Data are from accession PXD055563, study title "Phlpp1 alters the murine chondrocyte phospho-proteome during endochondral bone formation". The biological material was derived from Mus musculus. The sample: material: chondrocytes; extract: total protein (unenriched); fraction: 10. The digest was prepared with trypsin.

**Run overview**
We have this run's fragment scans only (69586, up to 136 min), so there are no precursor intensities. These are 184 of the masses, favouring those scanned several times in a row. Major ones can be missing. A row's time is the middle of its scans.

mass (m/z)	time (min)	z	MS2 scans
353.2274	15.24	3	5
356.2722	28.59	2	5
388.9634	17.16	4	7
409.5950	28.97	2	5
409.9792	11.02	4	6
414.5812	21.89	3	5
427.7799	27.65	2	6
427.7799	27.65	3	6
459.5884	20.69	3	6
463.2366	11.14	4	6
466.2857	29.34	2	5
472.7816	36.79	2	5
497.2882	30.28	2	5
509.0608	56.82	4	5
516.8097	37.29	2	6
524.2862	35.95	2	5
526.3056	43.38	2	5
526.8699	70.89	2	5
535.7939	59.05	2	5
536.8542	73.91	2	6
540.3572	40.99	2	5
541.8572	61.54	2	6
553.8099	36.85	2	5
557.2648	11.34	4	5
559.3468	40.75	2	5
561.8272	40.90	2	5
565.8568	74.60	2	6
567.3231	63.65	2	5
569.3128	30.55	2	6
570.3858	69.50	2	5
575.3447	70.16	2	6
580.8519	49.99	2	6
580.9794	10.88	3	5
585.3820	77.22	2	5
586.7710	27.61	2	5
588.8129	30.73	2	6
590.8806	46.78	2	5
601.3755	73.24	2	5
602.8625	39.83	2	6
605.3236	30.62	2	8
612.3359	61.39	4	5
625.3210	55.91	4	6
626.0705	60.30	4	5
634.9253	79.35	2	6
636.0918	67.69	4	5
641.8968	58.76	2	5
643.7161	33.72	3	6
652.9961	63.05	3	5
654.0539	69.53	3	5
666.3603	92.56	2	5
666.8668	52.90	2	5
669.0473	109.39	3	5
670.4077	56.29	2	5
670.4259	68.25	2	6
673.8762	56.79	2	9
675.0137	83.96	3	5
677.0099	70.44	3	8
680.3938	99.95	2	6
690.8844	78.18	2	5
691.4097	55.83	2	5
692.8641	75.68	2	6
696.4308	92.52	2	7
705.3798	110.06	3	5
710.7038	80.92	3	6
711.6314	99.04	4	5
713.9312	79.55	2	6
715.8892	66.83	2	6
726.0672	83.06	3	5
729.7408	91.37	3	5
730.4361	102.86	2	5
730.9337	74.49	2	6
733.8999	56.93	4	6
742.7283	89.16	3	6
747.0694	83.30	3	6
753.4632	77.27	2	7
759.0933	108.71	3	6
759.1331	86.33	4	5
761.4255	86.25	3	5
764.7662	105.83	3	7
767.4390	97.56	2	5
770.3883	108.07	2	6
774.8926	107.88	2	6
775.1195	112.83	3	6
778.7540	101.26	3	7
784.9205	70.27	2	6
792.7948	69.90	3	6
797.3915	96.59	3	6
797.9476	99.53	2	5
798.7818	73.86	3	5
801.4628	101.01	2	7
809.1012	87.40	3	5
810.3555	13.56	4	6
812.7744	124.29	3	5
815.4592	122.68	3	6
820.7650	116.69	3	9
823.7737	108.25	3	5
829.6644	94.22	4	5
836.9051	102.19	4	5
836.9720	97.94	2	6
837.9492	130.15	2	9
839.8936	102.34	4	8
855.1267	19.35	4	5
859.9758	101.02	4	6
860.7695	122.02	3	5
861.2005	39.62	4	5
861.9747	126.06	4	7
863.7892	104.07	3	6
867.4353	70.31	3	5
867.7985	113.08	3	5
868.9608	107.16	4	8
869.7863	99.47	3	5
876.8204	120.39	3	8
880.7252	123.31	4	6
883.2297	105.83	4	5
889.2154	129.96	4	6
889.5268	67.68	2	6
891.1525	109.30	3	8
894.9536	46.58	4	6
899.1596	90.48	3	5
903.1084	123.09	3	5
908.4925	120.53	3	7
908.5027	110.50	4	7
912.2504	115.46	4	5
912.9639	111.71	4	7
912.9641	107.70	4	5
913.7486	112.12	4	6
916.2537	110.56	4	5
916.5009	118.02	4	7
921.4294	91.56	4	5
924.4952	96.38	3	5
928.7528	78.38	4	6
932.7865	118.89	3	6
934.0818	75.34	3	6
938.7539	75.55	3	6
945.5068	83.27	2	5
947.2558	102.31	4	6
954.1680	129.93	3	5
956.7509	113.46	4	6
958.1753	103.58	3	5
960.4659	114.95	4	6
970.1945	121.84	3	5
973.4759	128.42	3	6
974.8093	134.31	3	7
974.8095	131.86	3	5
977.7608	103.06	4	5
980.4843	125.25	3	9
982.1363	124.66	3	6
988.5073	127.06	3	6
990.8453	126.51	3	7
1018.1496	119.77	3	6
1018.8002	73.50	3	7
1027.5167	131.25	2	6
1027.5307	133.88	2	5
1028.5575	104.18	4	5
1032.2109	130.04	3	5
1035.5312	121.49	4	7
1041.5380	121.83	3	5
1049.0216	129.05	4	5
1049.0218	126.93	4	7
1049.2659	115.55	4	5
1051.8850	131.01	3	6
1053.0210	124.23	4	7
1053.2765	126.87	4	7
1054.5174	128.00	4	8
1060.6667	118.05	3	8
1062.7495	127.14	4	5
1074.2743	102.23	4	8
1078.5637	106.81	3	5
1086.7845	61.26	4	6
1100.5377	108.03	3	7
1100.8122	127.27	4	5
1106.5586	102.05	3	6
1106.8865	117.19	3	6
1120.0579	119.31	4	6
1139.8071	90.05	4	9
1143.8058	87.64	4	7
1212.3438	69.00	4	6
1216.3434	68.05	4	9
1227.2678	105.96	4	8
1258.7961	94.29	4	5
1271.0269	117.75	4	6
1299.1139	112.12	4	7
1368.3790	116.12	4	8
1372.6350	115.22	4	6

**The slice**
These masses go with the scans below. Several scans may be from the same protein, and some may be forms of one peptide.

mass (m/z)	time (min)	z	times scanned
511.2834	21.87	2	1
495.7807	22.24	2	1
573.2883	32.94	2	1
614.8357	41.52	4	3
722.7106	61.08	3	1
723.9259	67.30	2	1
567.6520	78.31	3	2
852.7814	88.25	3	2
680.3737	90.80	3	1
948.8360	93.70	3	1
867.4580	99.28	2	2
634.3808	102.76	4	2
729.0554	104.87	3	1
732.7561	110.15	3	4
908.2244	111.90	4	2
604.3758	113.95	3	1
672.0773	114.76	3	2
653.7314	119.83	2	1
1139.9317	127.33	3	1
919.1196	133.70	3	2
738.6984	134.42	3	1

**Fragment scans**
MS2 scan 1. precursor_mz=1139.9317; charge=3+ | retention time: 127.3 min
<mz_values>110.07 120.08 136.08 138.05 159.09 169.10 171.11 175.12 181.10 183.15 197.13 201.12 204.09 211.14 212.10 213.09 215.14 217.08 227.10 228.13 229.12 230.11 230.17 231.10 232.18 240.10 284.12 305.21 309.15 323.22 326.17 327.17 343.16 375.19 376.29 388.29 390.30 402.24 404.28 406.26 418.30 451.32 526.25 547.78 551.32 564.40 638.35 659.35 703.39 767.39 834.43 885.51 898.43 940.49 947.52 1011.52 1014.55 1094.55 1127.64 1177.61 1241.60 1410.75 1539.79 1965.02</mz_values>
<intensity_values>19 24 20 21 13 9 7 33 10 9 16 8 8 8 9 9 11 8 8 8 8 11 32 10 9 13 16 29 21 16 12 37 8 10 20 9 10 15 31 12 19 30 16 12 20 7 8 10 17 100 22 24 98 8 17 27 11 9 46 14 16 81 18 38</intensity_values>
Proposed peptide: [TMTpro]-VM[Oxidation]SEMLTELVPTQVEPADLELLQELNR (99%)
Source protein: Target of Myb1 membrane trafficking protein (Tom1, O88746)
Peak assignments:
- y1, 175.12
- y3, 402.24
- y5, 659.35
- y7, 885.51
- y8, 1014.55
- y9, 1127.64
- y12, 1410.75
- y13, 1539.79
- y17, 1965.02
- b1, 404.28
- b2, 551.32
- b3, 638.35
- b4, 767.39
- b5, 898.43
- b6, 1011.52
- b8, 1241.60
- b4-CH4SO, 703.39
- b5-CH4SO, 834.43
- b6-CH4SO, 947.52
- b7-H2O, 1094.55
- b8-CH4SO, 1177.61
- a1, 376.29
- int. PA, 169.10
- int. VP, 197.13
- int. VE-CO, 201.12
- int. TQ-H2O, 212.10
- int. TE-H2O, 213.09
- int. LT, 215.14
- int. SE, 217.08
- int. EP, 227.10
- int. QV, 228.13
- int. VE, 229.12
- int. TQ, 230.11
- int. TE, 231.10
- int. PAD, 284.12
- int. PTQ-H2O, 309.15
- int. VEP, 326.17
- int. PTQ, 327.17
- int. PADLE, 526.25
- cleaved tag, 305.21

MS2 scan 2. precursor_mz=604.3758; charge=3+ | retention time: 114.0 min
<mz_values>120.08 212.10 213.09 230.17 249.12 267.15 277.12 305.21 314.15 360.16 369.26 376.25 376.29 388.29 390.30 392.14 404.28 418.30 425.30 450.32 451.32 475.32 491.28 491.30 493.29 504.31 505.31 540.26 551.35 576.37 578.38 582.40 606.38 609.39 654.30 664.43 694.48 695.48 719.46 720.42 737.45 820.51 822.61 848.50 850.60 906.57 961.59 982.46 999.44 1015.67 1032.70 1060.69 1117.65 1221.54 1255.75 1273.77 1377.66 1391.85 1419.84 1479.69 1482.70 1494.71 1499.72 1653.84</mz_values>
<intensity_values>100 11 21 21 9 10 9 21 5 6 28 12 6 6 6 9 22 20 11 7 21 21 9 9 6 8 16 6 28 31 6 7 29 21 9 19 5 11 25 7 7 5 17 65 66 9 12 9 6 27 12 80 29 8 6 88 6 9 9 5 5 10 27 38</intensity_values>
Proposed peptide: [TMTpro]-STLLEILQTGK[TMTpro] (99%)
Source protein: Leucine-rich repeat serine/threonine-protein kinase 1 (Lrrk1, Q3UHC2)
Peak assignments:
- y1, 451.32
- y3, 609.39
- y4, 737.45
- b2, 493.29
- b3, 606.38
- b4, 719.46
- b5, 848.50
- b6, 961.59
- y4-NH3, 720.42
- a3, 578.38
- a5, 820.51
- cleaved tag, 305.21

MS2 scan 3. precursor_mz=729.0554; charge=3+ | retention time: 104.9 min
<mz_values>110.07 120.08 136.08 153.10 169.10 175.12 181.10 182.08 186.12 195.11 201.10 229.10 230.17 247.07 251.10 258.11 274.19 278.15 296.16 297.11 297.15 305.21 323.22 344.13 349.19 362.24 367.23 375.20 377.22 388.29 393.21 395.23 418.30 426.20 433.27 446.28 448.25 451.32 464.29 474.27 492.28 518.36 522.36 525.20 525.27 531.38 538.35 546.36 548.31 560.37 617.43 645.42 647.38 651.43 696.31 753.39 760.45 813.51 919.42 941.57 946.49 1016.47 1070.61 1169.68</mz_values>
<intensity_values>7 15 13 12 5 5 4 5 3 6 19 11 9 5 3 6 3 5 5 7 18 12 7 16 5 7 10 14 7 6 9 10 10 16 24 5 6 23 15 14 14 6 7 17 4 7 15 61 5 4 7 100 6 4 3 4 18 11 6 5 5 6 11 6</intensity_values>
Proposed peptide: [TMTpro]-GAIVPAQEVPPPTVPMDY (99%)
Source protein: ATP-citrate synthase (Acly, Q91V92)
Peak assignments:
- y1, 182.08
- y2, 297.11
- y4, 525.20
- y8, 919.42
- y9, 1016.47
- b1, 362.24
- b2, 433.27
- b3, 546.36
- b4, 645.42
- b6, 813.51
- b7, 941.57
- b8, 1070.61
- b9, 1169.68
- a3, 518.36
- a4, 617.43
- int. PPT-H2O, 278.15
- int. PPT, 296.16
- int. PAQ, 297.15
- int. PMD, 344.13
- int. PPPT, 393.21
- int. PPTV, 395.23
- int. PAQE, 426.20
- int. PPPTV, 492.28
- int. PAQEV, 525.27
- imm Y, 136.08
- cleaved tag, 305.21

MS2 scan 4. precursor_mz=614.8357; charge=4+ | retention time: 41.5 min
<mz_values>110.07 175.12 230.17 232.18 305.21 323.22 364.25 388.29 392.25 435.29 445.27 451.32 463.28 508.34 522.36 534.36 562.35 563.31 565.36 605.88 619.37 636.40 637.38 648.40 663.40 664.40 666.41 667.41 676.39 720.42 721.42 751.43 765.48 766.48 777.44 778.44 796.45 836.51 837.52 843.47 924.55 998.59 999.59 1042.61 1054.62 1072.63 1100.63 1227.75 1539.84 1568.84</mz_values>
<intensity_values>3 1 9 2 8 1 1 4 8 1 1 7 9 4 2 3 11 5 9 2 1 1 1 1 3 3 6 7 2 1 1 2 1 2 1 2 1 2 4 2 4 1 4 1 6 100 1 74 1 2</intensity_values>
Proposed peptide: [TMTpro]-SGNLTEDDK[TMTpro]HN[Deamidated]NAK[TMTpro] (70%); else [TMTpro]-SGNLTEDDK[TMTpro]HNN[Deamidated]AK[TMTpro] (20%)
These differ only in where the modification sits.
Source protein: Plastin-3 (Pls3, Q99K51)
Peak assignments for the first candidate:
- y1, 451.32
- y2, 522.36
- y3, 636.40
- y4, 751.43
- b1, 392.25
- b3, 563.31
- b4, 676.39
- b5, 777.44
- b9, 1568.84
- y3-NH3, 619.37
- a1, 364.25
- a4, 648.40
- imm H, 110.07
- cleaved tag, 305.21

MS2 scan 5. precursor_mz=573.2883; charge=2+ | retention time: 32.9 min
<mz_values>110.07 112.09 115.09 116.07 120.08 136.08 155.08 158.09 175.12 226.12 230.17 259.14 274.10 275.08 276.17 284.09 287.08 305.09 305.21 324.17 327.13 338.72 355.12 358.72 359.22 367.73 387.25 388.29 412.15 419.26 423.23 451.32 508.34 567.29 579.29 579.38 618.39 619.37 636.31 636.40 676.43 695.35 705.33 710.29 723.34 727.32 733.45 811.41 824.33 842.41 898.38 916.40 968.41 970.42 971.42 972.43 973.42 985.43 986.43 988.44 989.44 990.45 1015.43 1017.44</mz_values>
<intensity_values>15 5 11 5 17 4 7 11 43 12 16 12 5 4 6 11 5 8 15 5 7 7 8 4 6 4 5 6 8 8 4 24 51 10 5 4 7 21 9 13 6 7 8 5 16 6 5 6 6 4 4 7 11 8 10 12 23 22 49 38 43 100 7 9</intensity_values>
Proposed peptide: [TMTpro]-NC[Carbamidomethyl]GSFTR (99%)
Source protein: ATP-citrate synthase (Acly, Q91V92)
Peak assignments:
- y1, 175.12
- y2, 276.17
- y3, 423.23
- y5, 567.29
- y6, 727.32
- b1, 419.26
- b2, 579.29
- b3, 636.31
- b4, 723.34
- y1-NH3, 158.09
- y2-NH3, 259.14
- y6-NH3, 710.29
- b4-H2O, 705.33
- a4, 695.35
- imm R-NH3, 112.09
- imm F, 120.08
- cleaved tag, 305.21

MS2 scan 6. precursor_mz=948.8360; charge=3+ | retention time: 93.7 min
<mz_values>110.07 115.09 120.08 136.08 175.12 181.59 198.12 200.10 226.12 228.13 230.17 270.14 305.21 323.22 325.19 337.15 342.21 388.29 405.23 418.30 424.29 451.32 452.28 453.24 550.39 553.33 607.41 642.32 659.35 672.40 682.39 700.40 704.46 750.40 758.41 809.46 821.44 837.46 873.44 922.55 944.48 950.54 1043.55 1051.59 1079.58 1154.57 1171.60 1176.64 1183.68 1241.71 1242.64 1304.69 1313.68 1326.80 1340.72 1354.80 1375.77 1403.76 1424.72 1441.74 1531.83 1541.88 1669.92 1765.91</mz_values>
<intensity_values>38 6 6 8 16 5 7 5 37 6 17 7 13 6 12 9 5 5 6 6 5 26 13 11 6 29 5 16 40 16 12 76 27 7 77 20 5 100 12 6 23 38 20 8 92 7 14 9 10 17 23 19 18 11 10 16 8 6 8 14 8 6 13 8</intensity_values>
Proposed peptide: [TMTpro]-FTFHLEPQVQAAQVADVPATSQR (99%)
Source protein: Coiled-coil domain-containing protein 22 (Ccdc22, Q9JIG7)
Peak assignments:
- y1, 175.12
- y6, 659.35
- y7, 758.41
- y8, 873.44
- y9, 944.48
- y10, 1043.55
- y11, 1171.60
- y12, 1242.64
- y13, 1313.68
- y14, 1441.74
- y17, 1765.91
- b1, 452.28
- b2, 553.33
- b3, 700.40
- b4, 837.46
- b5, 950.54
- b6, 1079.58
- b7, 1176.64
- b8, 1304.69
- b9, 1403.76
- b10, 1531.83
- y6-NH3, 642.32
- y11-NH3, 1154.57
- y14-NH3, 1424.72
- b3-H2O, 682.39
- a1, 424.29
- a3, 672.40
- a4, 809.46
- a5, 922.55
- a6, 1051.59
- a9, 1375.77
- int. PQ-CO, 198.12
- int. QA, 200.10
- int. PQ, 226.12
- int. QV, 228.13
- int. PQV, 325.19
- int. PQVQ, 453.24
- imm H, 110.07
- imm F, 120.08
- cleaved tag, 305.21

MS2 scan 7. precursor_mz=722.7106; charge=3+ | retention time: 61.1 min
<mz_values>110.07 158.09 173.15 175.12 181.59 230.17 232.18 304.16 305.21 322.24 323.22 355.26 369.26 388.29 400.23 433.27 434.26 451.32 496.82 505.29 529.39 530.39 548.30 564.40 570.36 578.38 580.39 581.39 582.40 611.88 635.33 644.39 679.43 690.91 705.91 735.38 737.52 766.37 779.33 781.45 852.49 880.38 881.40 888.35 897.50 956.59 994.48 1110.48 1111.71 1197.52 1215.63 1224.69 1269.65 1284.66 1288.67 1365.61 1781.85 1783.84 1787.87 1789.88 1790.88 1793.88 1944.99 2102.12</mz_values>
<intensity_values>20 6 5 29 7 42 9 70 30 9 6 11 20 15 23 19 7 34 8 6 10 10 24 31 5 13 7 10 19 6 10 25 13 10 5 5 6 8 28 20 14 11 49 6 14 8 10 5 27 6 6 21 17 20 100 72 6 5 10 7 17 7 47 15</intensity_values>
Proposed peptide: [TMTpro]-K[TMTpro]PASFM[Oxidation]TSIC[Carbamidomethyl]DER (99%)
Source protein: ATP-citrate synthase (Acly, Q91V92)
Peak assignments:
- y1, 175.12
- y2, 304.16
- y6, 779.33
- y7, 880.38
- b1, 737.52
- b1²⁺, 369.26
- b4²⁺, 496.82
- b5²⁺, 570.36
- y1-NH3, 158.09
- y9-CH4SO, 1110.48
- y10-CH4SO, 1197.52
- y12-CH4SO, 1365.61
- cleaved tag, 305.21

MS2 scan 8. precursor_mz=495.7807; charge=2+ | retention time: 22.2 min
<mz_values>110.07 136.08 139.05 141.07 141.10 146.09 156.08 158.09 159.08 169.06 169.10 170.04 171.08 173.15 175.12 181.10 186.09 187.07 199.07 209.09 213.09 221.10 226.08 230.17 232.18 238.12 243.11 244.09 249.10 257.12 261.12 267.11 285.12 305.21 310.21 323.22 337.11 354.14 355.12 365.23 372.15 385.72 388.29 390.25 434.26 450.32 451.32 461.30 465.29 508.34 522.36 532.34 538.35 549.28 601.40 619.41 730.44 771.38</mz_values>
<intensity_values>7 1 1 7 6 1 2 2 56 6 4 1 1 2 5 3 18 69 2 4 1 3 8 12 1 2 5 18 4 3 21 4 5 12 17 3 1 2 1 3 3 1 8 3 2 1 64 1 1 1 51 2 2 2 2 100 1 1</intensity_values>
Proposed peptide: DAGQPAK[TMTpro] (98%)
Source protein: Ribosome biogenesis protein BRX1 homolog (Brix1, Q9DCA5)
Peak assignments:
- y1, 451.32
- y2, 522.36
- y3, 619.41
- b2, 187.07
- b3, 244.09
- b4, 372.15
- y3-H2O, 601.40
- y4-NH3, 730.44
- b2-H2O, 169.06
- b3-H2O, 226.08
- b4-H2O, 354.14
- b4-NH3, 355.12
- a2, 159.08
- int. PA-CO, 141.10
- int. GQ-CO, 158.09
- int. PA, 169.10
- int. GQ, 186.09
- int. AGQ, 257.12
- cleaved tag, 305.21

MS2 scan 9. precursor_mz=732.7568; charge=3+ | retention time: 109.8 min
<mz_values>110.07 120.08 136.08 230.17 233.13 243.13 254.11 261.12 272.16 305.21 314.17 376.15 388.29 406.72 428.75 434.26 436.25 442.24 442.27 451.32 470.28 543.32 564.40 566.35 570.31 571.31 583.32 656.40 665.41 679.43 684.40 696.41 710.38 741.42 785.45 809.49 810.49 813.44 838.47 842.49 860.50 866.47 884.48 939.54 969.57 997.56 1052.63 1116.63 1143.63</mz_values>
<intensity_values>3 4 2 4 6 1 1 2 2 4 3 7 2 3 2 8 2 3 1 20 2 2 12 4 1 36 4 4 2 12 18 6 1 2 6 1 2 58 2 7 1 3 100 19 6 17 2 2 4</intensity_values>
Proposed peptide: [TMTpro]-EHLEALFLPYDLK[TMTpro] (99%)
Source protein: RNA cytidine acetyltransferase (Nat10, Q8K224)
Peak assignments:
- y1, 451.32
- y2, 564.40
- y3, 679.43
- y4, 842.49
- y5, 939.54
- y5²⁺, 470.28
- y6, 1052.63
- b1, 434.26
- b2, 571.31
- b3, 684.40
- b4, 813.44
- b5, 884.48
- b6, 997.56
- b5-H2O, 866.47
- a2, 543.32
- a3, 656.40
- a4, 785.45
- a6, 969.57
- int. PY-CO, 233.13
- int. LE, 243.13
- int. PY, 261.12
- int. LEA, 314.17
- int. PYD, 376.15
- imm H, 110.07
- imm F, 120.08
- imm Y, 136.08
- cleaved tag, 305.21

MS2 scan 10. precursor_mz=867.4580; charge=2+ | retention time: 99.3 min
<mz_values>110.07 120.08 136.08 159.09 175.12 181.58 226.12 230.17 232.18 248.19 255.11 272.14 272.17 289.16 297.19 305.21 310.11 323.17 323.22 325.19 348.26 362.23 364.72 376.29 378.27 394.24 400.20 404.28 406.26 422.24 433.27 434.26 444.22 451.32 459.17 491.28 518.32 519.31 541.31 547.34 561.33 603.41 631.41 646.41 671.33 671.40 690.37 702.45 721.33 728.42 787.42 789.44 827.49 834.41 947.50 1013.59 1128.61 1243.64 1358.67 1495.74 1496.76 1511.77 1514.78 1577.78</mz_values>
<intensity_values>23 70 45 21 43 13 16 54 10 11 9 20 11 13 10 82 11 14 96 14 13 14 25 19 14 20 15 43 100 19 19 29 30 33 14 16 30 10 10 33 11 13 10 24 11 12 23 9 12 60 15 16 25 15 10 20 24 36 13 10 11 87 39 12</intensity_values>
Proposed peptide: [TMTpro]-AN[Deamidated]DDIIVNWVNR (99%)
Source protein: Plastin-3 (Pls3, Q99K51)
Peak assignments:
- y1, 175.12
- y2, 289.16
- y6, 787.42
- y8, 1013.59
- y9, 1128.61
- y10, 1243.64
- y11, 1358.67
- b2, 491.28
- b4, 721.33
- b5, 834.41
- b6, 947.50
- y2-NH3, 272.14
- y5-NH3, 671.33
- a1, 348.26
- imm W, 159.09
- cleaved tag, 305.21

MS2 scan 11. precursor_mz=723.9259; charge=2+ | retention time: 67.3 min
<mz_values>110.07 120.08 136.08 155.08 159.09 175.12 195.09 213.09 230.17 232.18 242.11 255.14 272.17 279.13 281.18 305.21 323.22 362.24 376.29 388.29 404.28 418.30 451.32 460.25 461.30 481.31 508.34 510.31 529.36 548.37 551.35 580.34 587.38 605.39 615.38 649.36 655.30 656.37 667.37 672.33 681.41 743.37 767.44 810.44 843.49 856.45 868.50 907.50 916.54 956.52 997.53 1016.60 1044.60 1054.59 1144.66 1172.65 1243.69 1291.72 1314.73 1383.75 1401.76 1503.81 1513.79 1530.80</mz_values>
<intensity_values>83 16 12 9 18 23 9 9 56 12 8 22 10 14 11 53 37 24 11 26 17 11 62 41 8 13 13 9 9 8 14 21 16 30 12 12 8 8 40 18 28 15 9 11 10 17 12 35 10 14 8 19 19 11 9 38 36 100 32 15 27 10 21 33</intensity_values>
Proposed peptide: [TMTpro]-GFASVTEK[TMTpro] (98%)
Source protein: Dynein axonemal assembly factor 10 (Dnaaf10, Q8BGF3)
Peak assignments:
- y1, 451.32
- y3, 681.41
- b1, 362.24
- b3, 580.34
- b4, 667.37
- b4-H2O, 649.36
- a2, 481.31
- imm F, 120.08
- cleaved tag, 305.21

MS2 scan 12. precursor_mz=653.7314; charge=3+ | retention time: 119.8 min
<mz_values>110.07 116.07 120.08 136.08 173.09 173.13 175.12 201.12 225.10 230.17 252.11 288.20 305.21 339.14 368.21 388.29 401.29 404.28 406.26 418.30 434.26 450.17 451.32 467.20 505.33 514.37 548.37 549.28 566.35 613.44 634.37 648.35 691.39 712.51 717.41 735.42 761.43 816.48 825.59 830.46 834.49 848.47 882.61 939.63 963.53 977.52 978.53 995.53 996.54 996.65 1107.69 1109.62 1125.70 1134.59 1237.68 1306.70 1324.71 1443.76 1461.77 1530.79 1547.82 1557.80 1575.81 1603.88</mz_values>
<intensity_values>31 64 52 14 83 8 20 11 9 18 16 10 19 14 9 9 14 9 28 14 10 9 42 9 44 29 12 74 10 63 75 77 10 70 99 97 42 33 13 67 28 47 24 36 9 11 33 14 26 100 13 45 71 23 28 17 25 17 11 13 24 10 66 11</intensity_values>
Proposed peptide: [TMTpro]-TVETVEGGGLVVILLR (99%)
Source protein: RNA cytidine acetyltransferase (Nat10, Q8K224)
Peak assignments:
- y1, 175.12
- y2, 288.20
- y3, 401.29
- y4, 514.37
- y5, 613.44
- y6, 712.51
- y7, 825.59
- y8, 882.61
- y9, 939.63
- y10, 996.65
- y11, 1125.70
- b1, 406.26
- b2, 505.33
- b3, 634.37
- b4, 735.42
- b5, 834.49
- b6, 963.53
- b9, 1134.59
- y11-H2O, 1107.69
- b4-H2O, 717.41
- b5-H2O, 816.48
- int. TV-CO, 173.13
- int. TV, 201.12
- cleaved tag, 305.21
Apparently also in the isolation window: [TMTpro]-EDVLSFIQSHNPLGP, 3+, precursor 653.02. Ions: y1 116.07, y2 173.09, b2 549.28, b3 648.35, b4 761.43, b5 848.47, b6 995.53

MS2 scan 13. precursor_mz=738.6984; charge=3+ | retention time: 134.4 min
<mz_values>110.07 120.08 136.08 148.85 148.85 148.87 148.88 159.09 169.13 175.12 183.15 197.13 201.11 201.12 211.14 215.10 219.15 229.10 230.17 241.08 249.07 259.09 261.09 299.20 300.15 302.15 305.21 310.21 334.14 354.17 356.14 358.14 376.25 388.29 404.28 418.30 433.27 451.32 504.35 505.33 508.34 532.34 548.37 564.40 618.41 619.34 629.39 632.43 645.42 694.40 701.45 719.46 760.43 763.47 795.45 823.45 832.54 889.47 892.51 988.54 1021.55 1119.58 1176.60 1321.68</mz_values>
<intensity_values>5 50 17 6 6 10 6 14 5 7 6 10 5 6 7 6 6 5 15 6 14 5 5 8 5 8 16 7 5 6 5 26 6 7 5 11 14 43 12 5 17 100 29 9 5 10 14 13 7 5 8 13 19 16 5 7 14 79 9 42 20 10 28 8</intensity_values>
Proposed peptide: [TMTpro]-AGVPMEVMGLMLGEFVDD (99%)
Source protein: 26S proteasome non-ATPase regulatory subunit 14 (Psmd14, O35593)
Peak assignments:
- y2, 249.07
- b1, 376.25
- b2, 433.27
- b3, 532.34
- b4, 629.39
- b5, 760.43
- b6, 889.47
- b7, 988.54
- b8, 1119.58
- b9, 1176.60
- a3, 504.35
- int. VP-CO, 169.13
- int. VP, 197.13
- int. PM-CO, 201.11
- int. VD, 215.10
- int. PM, 229.10
- int. ME, 261.09
- int. LGE, 300.15
- int. MGL, 302.15
- int. GEF, 334.14
- int. PME, 358.14
- imm F, 120.08
- cleaved tag, 305.21

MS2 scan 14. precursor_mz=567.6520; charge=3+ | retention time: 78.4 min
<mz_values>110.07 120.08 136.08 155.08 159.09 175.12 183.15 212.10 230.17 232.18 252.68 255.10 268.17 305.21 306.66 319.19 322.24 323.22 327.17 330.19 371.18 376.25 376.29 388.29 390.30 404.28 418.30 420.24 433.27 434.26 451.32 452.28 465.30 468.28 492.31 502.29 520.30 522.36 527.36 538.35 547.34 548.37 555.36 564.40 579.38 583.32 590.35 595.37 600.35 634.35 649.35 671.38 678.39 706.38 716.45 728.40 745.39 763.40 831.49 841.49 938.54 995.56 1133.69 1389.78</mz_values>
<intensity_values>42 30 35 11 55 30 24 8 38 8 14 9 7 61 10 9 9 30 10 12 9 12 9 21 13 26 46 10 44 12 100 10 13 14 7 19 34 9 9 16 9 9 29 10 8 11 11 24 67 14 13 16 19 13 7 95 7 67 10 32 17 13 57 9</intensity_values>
Proposed peptide: [TMTpro]-QSWGPLGAPTQVR (99%)
Source protein: Coiled-coil domain-containing protein 22 (Ccdc22, Q9JIG7)
Peak assignments:
- y1, 175.12
- y5, 600.35
- y6, 671.38
- y7, 728.40
- y8, 841.49
- y9, 938.54
- y10, 995.56
- b1, 433.27
- b2, 520.30
- b3, 706.38
- b4, 763.40
- y5-NH3, 583.32
- b2-H2O, 502.29
- b4-H2O, 745.39
- a2, 492.31
- a3, 678.39
- int. GPL, 268.17
- int. PTQ, 327.17
- imm W, 159.09
- cleaved tag, 305.21

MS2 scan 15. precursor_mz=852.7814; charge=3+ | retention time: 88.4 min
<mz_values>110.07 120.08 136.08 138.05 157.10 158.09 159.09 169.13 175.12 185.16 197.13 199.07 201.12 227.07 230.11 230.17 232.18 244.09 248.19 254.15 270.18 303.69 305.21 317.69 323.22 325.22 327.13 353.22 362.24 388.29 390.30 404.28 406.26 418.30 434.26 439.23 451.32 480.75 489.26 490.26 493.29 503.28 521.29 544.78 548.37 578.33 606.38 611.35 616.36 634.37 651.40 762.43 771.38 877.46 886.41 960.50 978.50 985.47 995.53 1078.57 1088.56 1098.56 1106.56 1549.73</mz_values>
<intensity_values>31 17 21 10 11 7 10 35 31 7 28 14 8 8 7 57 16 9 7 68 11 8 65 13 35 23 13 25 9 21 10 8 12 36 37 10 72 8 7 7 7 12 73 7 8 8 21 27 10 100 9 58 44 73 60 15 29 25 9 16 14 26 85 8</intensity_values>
Proposed peptide: [TMTpro]-ESLQDTQPVGVLVDC[Carbamidomethyl]C[Carbamidomethyl]K[TMTpro] (99%)
Source protein: RNA cytidine acetyltransferase (Nat10, Q8K224)
Peak assignments:
- y1, 451.32
- y2, 611.35
- y3, 771.38
- y4, 886.41
- y5, 985.47
- y6, 1098.56
- b1, 434.26
- b2, 521.29
- b3, 634.37
- b4, 762.43
- b5, 877.46
- b6, 978.50
- b7, 1106.56
- b2-H2O, 503.28
- b3-H2O, 616.36
- b6-H2O, 960.50
- b7-H2O, 1088.56
- a1, 406.26
- a2, 493.29
- a3, 606.38
- a7, 1078.57
- int. VG, 157.10
- int. PV-CO, 169.13
- int. PV, 197.13
- int. SL, 201.12
- int. TQ, 230.11
- int. QD, 244.09
- int. PVG, 254.15
- int. GVL, 270.18
- int. PVGV, 353.22
- cleaved tag, 305.21

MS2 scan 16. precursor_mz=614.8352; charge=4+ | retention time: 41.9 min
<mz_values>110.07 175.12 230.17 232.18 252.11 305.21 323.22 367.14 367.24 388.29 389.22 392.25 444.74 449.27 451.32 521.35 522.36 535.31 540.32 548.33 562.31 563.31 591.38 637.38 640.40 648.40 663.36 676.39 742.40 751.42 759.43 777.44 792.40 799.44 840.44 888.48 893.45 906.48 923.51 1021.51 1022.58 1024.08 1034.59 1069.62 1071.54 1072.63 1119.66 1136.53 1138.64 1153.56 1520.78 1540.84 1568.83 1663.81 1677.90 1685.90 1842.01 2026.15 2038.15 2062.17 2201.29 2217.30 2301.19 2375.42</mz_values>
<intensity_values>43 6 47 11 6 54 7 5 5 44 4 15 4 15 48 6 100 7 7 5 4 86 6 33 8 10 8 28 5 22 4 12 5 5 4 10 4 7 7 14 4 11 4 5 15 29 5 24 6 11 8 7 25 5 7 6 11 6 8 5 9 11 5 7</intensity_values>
Proposed peptide: [TMTpro]-SGNLTEDDK[TMTpro]HNN[Deamidated]AK[TMTpro] (99%)
Source protein: Plastin-3 (Pls3, Q99K51)
Peak assignments:
- y1, 451.32
- y2, 522.36
- y3, 637.38
- y4, 751.42
- y5, 888.48
- y5²⁺, 444.74
- y9²⁺, 840.44
- b1, 392.25
- b2, 449.27
- b3, 563.31
- b4, 676.39
- b5, 777.44
- b6, 906.48
- b7, 1021.51
- b8, 1136.53
- b9, 1568.83
- b5-H2O, 759.43
- a3, 535.31
- a4, 648.40
- a9, 1540.84
- int. HN, 252.11
- int. HNN[Deamidated], 367.14
- int. DK[TMTpro], 548.33
- int. DDK[TMTpro], 663.36
- int. EDDK[TMTpro], 792.40
- int. DK[TMTpro]HN, 799.44
- imm H, 110.07
- cleaved tag, 305.21

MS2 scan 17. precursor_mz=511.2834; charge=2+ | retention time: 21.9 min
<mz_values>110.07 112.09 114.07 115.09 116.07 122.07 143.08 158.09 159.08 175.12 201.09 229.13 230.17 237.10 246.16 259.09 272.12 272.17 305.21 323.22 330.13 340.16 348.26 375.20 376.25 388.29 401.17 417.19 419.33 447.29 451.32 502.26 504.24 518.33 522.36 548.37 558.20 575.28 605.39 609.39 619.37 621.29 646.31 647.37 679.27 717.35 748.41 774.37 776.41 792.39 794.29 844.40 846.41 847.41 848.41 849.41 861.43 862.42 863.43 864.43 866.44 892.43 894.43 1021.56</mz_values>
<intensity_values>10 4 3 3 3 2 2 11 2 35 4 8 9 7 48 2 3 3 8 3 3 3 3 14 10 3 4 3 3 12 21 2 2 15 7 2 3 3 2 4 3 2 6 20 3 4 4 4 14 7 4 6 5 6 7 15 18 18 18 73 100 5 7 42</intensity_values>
Proposed peptide: [TMTpro]-AAAEEAR (99%)
Source protein: Coiled-coil domain-containing protein 22 (Ccdc22, Q9JIG7)
Peak assignments:
- y1, 175.12
- y2, 246.16
- y3, 375.20
- y4, 504.24
- y5, 575.28
- y6, 646.31
- b1, 376.25
- b2, 447.29
- b3, 518.33
- b4, 647.37
- b5, 776.41
- y1-NH3, 158.09
- y2-NH3, 229.13
- a1, 348.26
- a4, 619.37
- a5, 748.41
- parent, 1021.56
- int. AAE, 272.12
- int. AEE, 330.13
- int. AAEE, 401.17
- imm R-NH3, 112.09
- cleaved tag, 305.21

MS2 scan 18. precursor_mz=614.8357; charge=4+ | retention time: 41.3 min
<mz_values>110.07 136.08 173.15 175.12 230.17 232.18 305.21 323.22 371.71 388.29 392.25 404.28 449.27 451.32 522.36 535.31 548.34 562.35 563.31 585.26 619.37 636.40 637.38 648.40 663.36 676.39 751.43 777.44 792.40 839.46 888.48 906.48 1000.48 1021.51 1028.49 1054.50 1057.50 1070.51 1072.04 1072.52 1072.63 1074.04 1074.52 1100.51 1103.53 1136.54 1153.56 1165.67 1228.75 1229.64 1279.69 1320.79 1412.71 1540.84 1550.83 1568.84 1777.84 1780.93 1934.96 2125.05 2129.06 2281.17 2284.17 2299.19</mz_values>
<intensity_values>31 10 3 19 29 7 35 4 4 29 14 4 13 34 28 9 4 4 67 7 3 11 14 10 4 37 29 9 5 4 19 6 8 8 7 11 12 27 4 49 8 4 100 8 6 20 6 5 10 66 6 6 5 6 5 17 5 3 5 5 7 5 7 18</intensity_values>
The same precursor as scan 16. A modification may sit on another residue here, which would move the fragments between the two sites. The peaks in common include scan 16's b6, b7, b8, b9, y1, y2, y4 and y5.
Proposed peptide: [TMTpro]-SGNLTEDDK[TMTpro]HN[Deamidated]NAK[TMTpro] (60%); else [TMTpro]-SGNLTEDDK[TMTpro]HNN[Deamidated]AK[TMTpro] (40%)
These differ only in where the modification sits.
Source protein: Plastin-3 (Pls3, Q99K51)
Peak assignments for the first candidate:
- y1, 451.32
- y2, 522.36
- y3, 636.40
- y4, 751.43
- y5, 888.48
- y6, 1320.79
- y8, 1550.83
- y10, 1780.93
- b1, 392.25
- b2, 449.27
- b3, 563.31
- b4, 676.39
- b5, 777.44
- b6, 906.48
- b7, 1021.51
- b8, 1136.54
- b9, 1568.84
- b12, 1934.96
- y3-NH3, 619.37
- a3, 535.31
- a4, 648.40
- a9, 1540.84
- int. DDK[TMTpro], 663.36
- int. EDDK[TMTpro], 792.40
- imm H, 110.07
- cleaved tag, 305.21

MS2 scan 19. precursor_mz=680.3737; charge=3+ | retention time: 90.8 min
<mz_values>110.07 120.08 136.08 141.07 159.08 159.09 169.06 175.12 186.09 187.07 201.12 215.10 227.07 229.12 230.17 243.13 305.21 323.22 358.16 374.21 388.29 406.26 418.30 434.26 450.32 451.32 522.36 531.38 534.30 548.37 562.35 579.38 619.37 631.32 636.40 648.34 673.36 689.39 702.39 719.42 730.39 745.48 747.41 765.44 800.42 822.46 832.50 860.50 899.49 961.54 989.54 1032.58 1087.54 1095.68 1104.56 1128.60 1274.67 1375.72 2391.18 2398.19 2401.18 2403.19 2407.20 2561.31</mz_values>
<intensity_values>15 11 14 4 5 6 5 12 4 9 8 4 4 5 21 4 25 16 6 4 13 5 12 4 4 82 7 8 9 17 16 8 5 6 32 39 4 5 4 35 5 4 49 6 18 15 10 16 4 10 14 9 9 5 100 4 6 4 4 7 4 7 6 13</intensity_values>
Proposed peptide: RYTLNVLEDLGEGQK[TMTpro] (99%)
Source protein: Plastin-3 (Pls3, Q99K51)
Peak assignments:
- y1, 451.32
- y2, 579.38
- y3, 636.40
- y4, 765.44
- y5, 822.46
- b4, 534.30
- b5, 648.34
- b6, 747.41
- b6²⁺, 374.21
- b7, 860.50
- b8, 989.54
- b9, 1104.56
- b11, 1274.67
- y2-NH3, 562.35
- y3-NH3, 619.37
- b5-NH3, 631.32
- b6-NH3, 730.39
- b9-NH3, 1087.54
- a6, 719.42
- a7, 832.50
- a8, 961.54
- int. GE-CO, 159.08
- int. GE-H2O, 169.06
- int. GQ, 186.09
- int. GE, 187.07
- int. DL-CO, 201.12
- int. DL, 229.12
- int. LE, 243.13
- int. LED, 358.16
- imm Y, 136.08
- cleaved tag, 305.21

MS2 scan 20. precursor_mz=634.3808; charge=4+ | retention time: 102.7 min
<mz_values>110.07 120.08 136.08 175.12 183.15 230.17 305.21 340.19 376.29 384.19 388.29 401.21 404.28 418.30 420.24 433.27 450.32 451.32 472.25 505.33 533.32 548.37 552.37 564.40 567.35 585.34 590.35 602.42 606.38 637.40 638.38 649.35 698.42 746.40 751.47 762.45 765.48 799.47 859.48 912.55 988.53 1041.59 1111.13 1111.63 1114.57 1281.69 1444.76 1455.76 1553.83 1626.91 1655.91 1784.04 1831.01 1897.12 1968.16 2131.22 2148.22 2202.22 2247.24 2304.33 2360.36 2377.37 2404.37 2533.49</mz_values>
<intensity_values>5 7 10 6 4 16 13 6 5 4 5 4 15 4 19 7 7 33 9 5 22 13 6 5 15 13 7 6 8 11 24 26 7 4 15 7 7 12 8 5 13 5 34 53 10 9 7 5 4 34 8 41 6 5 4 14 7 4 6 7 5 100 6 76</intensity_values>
Proposed peptide: [TMTpro]-VYALPEDLVEVK[TMTpro]PK[TMTpro] with a sodium ion in place of a proton (+21.982 Da); the site is not settled (90%)
Source protein: Plastin-3 (Pls3, Q99K51)
Peak assignments:
- y1, 451.32
- y2, 548.37
- y10, 1784.04
- y11, 1897.12
- y12, 1968.16
- y13, 2131.22
- b1, 404.28
- b2, 567.35
- b3, 638.38
- b4, 751.47
- b10, 1455.76
- a1, 376.29
- int. LPE, 340.19
- imm Y, 136.08
- cleaved tag, 305.21

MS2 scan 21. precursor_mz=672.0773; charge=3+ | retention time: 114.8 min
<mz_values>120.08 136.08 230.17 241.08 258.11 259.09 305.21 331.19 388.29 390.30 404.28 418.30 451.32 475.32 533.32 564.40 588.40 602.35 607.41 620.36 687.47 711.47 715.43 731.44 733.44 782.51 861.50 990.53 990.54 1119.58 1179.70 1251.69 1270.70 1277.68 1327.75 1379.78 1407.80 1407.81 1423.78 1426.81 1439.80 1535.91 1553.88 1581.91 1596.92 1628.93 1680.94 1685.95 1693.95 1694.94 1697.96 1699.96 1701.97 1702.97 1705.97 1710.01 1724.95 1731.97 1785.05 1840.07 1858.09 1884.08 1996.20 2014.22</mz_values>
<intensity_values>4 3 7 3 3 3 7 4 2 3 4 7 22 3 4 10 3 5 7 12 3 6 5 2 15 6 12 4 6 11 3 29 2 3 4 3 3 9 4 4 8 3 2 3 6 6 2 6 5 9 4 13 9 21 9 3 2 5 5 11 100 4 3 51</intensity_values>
Proposed peptide: [TMTpro]-LGLVGVNLSLDGVK[TMTpro] + a sodium ion in place of a proton (+21.982 Da) (site open) (40%)
Source protein: ATP-citrate synthase (Acly, Q91V92), if the peptide is right
Peak assignments:
- y1, 451.32
- y3, 607.41
- y10, 1327.75
- y11, 1426.81
- y13, 1596.92
- b1, 418.30
- b2, 475.32
- b3, 588.40
- b4, 687.47
- b11, 1407.81
- a1, 390.30
- parent, 2014.22
- cleaved tag, 305.21

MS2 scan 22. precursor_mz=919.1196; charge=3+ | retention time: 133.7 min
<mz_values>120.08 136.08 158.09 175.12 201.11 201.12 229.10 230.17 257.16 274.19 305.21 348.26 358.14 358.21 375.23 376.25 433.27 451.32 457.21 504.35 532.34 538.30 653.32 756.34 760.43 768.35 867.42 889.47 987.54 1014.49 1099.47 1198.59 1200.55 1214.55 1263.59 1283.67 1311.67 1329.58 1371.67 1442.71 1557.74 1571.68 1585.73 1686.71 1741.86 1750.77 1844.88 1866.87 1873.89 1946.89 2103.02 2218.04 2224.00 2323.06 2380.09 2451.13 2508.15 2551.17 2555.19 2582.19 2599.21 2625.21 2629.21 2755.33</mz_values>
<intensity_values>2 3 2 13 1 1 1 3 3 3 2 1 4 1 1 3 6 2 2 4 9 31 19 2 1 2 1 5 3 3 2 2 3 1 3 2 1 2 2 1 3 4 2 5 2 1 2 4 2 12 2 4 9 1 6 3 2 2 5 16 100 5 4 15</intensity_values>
Against scan 13, the neutral mass is about 541.26 Da heavier. Shared peaks include that scan's b1, b2, b3 and b5.
Proposed peptide: [TMTpro]-AGVPMEVMGLMLGEFVDDYTVR with a sodium ion in place of a proton (+21.982 Da); the site is not settled (90%)
Source protein: 26S proteasome non-ATPase regulatory subunit 14 (Psmd14, O35593)
Peak assignments:
- y1, 175.12
- y2, 274.19
- y3, 375.23
- y4, 538.30
- y5, 653.32
- y6, 768.35
- y7, 867.42
- y8, 1014.49
- y10, 1200.55
- y16, 1844.88
- y19, 2224.00
- y20, 2323.06
- y21, 2380.09
- b1, 376.25
- b2, 433.27
- b3, 532.34
- b5, 760.43
- b9, 1198.59
- b10, 1311.67
- b11, 1442.71
- b14, 1741.86
- b17, 2103.02
- b18, 2218.04
- y1-NH3, 158.09
- y2-NH3, 257.16
- y3-NH3, 358.21
- a1, 348.26
- a3, 504.35
- a10, 1283.67
- parent, 2755.33
- imm F, 120.08
- imm Y, 136.08
- cleaved tag, 305.21

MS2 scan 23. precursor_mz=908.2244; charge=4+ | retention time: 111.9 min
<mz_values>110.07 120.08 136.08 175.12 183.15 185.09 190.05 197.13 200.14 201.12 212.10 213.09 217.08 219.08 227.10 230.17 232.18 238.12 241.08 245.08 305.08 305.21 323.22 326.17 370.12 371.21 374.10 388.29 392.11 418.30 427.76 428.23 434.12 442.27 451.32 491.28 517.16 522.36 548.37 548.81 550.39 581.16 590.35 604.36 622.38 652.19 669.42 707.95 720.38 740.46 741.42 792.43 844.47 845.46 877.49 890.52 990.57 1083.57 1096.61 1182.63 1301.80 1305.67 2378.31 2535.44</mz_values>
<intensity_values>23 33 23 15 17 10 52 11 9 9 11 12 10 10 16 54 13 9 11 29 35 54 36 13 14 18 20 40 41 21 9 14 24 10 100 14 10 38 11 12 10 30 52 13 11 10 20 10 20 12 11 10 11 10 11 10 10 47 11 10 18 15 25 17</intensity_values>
Proposed peptide: [Acetyl]-M[Oxidation]DEM[Oxidation]ATTQISK[TMTpro]DELDELK[TMTpro]EAFAK[TMTpro] (99%)
Source protein: Plastin-3 (Pls3, Q99K51)
Peak assignments:
- y1, 451.32
- y2, 522.36
- y3, 669.42
- y4, 740.46
- y6, 1301.80
- y7²⁺, 707.95
- y14, 2535.44
- b1, 190.05
- b2, 305.08
- b3, 434.12
- b4, 581.16
- b5, 652.19
- b2-CH4SO, 241.08
- b3-CH4SO, 370.12
- b4-CH4SO, 517.16
- int. DEM[Oxidation]-H2O, 374.10
- int. DEM[Oxidation], 392.11
- imm F, 120.08
- cleaved tag, 305.21

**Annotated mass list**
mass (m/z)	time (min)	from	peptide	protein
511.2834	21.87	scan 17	[TMTpro]-AAAEEAR	Ccdc22
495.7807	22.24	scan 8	DAGQPAK[TMTpro]	Brix1
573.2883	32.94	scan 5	[TMTpro]-NC[Carbamidomethyl]GSFTR	Acly
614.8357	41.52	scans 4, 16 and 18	[TMTpro]-SGNLTEDDK[TMTpro]HNN[Deamidated]AK[TMTpro]	Pls3
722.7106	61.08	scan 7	[TMTpro]-K[TMTpro]PASFM[Oxidation]TSIC[Carbamidomethyl]DER	Acly
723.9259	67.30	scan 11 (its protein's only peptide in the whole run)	[TMTpro]-GFASVTEK[TMTpro]	Dnaaf10 (rests on one peptide)
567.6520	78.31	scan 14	[TMTpro]-QSWGPLGAPTQVR	Ccdc22
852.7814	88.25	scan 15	[TMTpro]-ESLQDTQPVGVLVDC[Carbamidomethyl]C[Carbamidomethyl]K[TMTpro]	Nat10
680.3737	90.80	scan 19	RYTLNVLEDLGEGQK[TMTpro]	Pls3
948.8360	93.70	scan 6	[TMTpro]-FTFHLEPQVQAAQVADVPATSQR	Ccdc22
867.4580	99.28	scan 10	[TMTpro]-AN[Deamidated]DDIIVNWVNR	Pls3
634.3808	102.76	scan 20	[TMTpro]-VYALPEDLVEVK[TMTpro]PK[TMTpro], carrying a sodium ion in place of a proton (+21.982 Da) at an undetermined site	Pls3
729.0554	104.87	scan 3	[TMTpro]-GAIVPAQEVPPPTVPMDY	Acly
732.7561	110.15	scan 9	[TMTpro]-EHLEALFLPYDLK[TMTpro]	Nat10
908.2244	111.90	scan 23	[Acetyl]-M[Oxidation]DEM[Oxidation]ATTQISK[TMTpro]DELDELK[TMTpro]EAFAK[TMTpro]	Pls3
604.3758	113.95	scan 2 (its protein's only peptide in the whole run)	[TMTpro]-STLLEILQTGK[TMTpro]	Lrrk1 (rests on one peptide)
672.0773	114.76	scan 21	[TMTpro]-LGLVGVNLSLDGVK[TMTpro], carrying a sodium ion in place of a proton (+21.982 Da) at an undetermined site (only a guess)	Acly, if the peptide is right
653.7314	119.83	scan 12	[TMTpro]-TVETVEGGGLVVILLR	Nat10
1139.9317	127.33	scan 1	[TMTpro]-VM[Oxidation]SEMLTELVPTQVEPADLELLQELNR	Tom1
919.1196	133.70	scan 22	[TMTpro]-AGVPMEVMGLMLGEFVDDYTVR with a sodium ion in place of a proton (+21.982 Da) (unlocalised)	Psmd14
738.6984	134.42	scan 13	[TMTpro]-AGVPMEVMGLMLGEFVDD	Psmd14

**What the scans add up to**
- Scans 3, 5 and 7: 3 peptides of ATP-citrate synthase (Acly, Q91V92). These scans cover residues 798-815, 826-838 and 1029-1035 of its 1091 residues. Scan 21 may belong here too.
- Scans 4, 10, 16, 18, 19, 20 and 23: 5 peptides of Plastin-3 (Pls3, Q99K51). These scans cover residues 1-23, 504-530, 574-587 and 600-613 of its 630 residues.
- Scans 6, 14 and 17: 3 peptides of Coiled-coil domain-containing protein 22 (Ccdc22, Q9JIG7). These scans cover residues 258-270, 299-321 and 462-468 of its 627 residues.
- Scans 9, 12 and 15: 3 peptides of RNA cytidine acetyltransferase (Nat10, Q8K224). These scans cover residues 137-152, 240-256 and 811-823 of its 1024 residues.
- Scans 13 and 22: 2 peptides of 26S proteasome non-ATPase regulatory subunit 14 (Psmd14, O35593). These scans cover residues 47-68 of its 310 residues.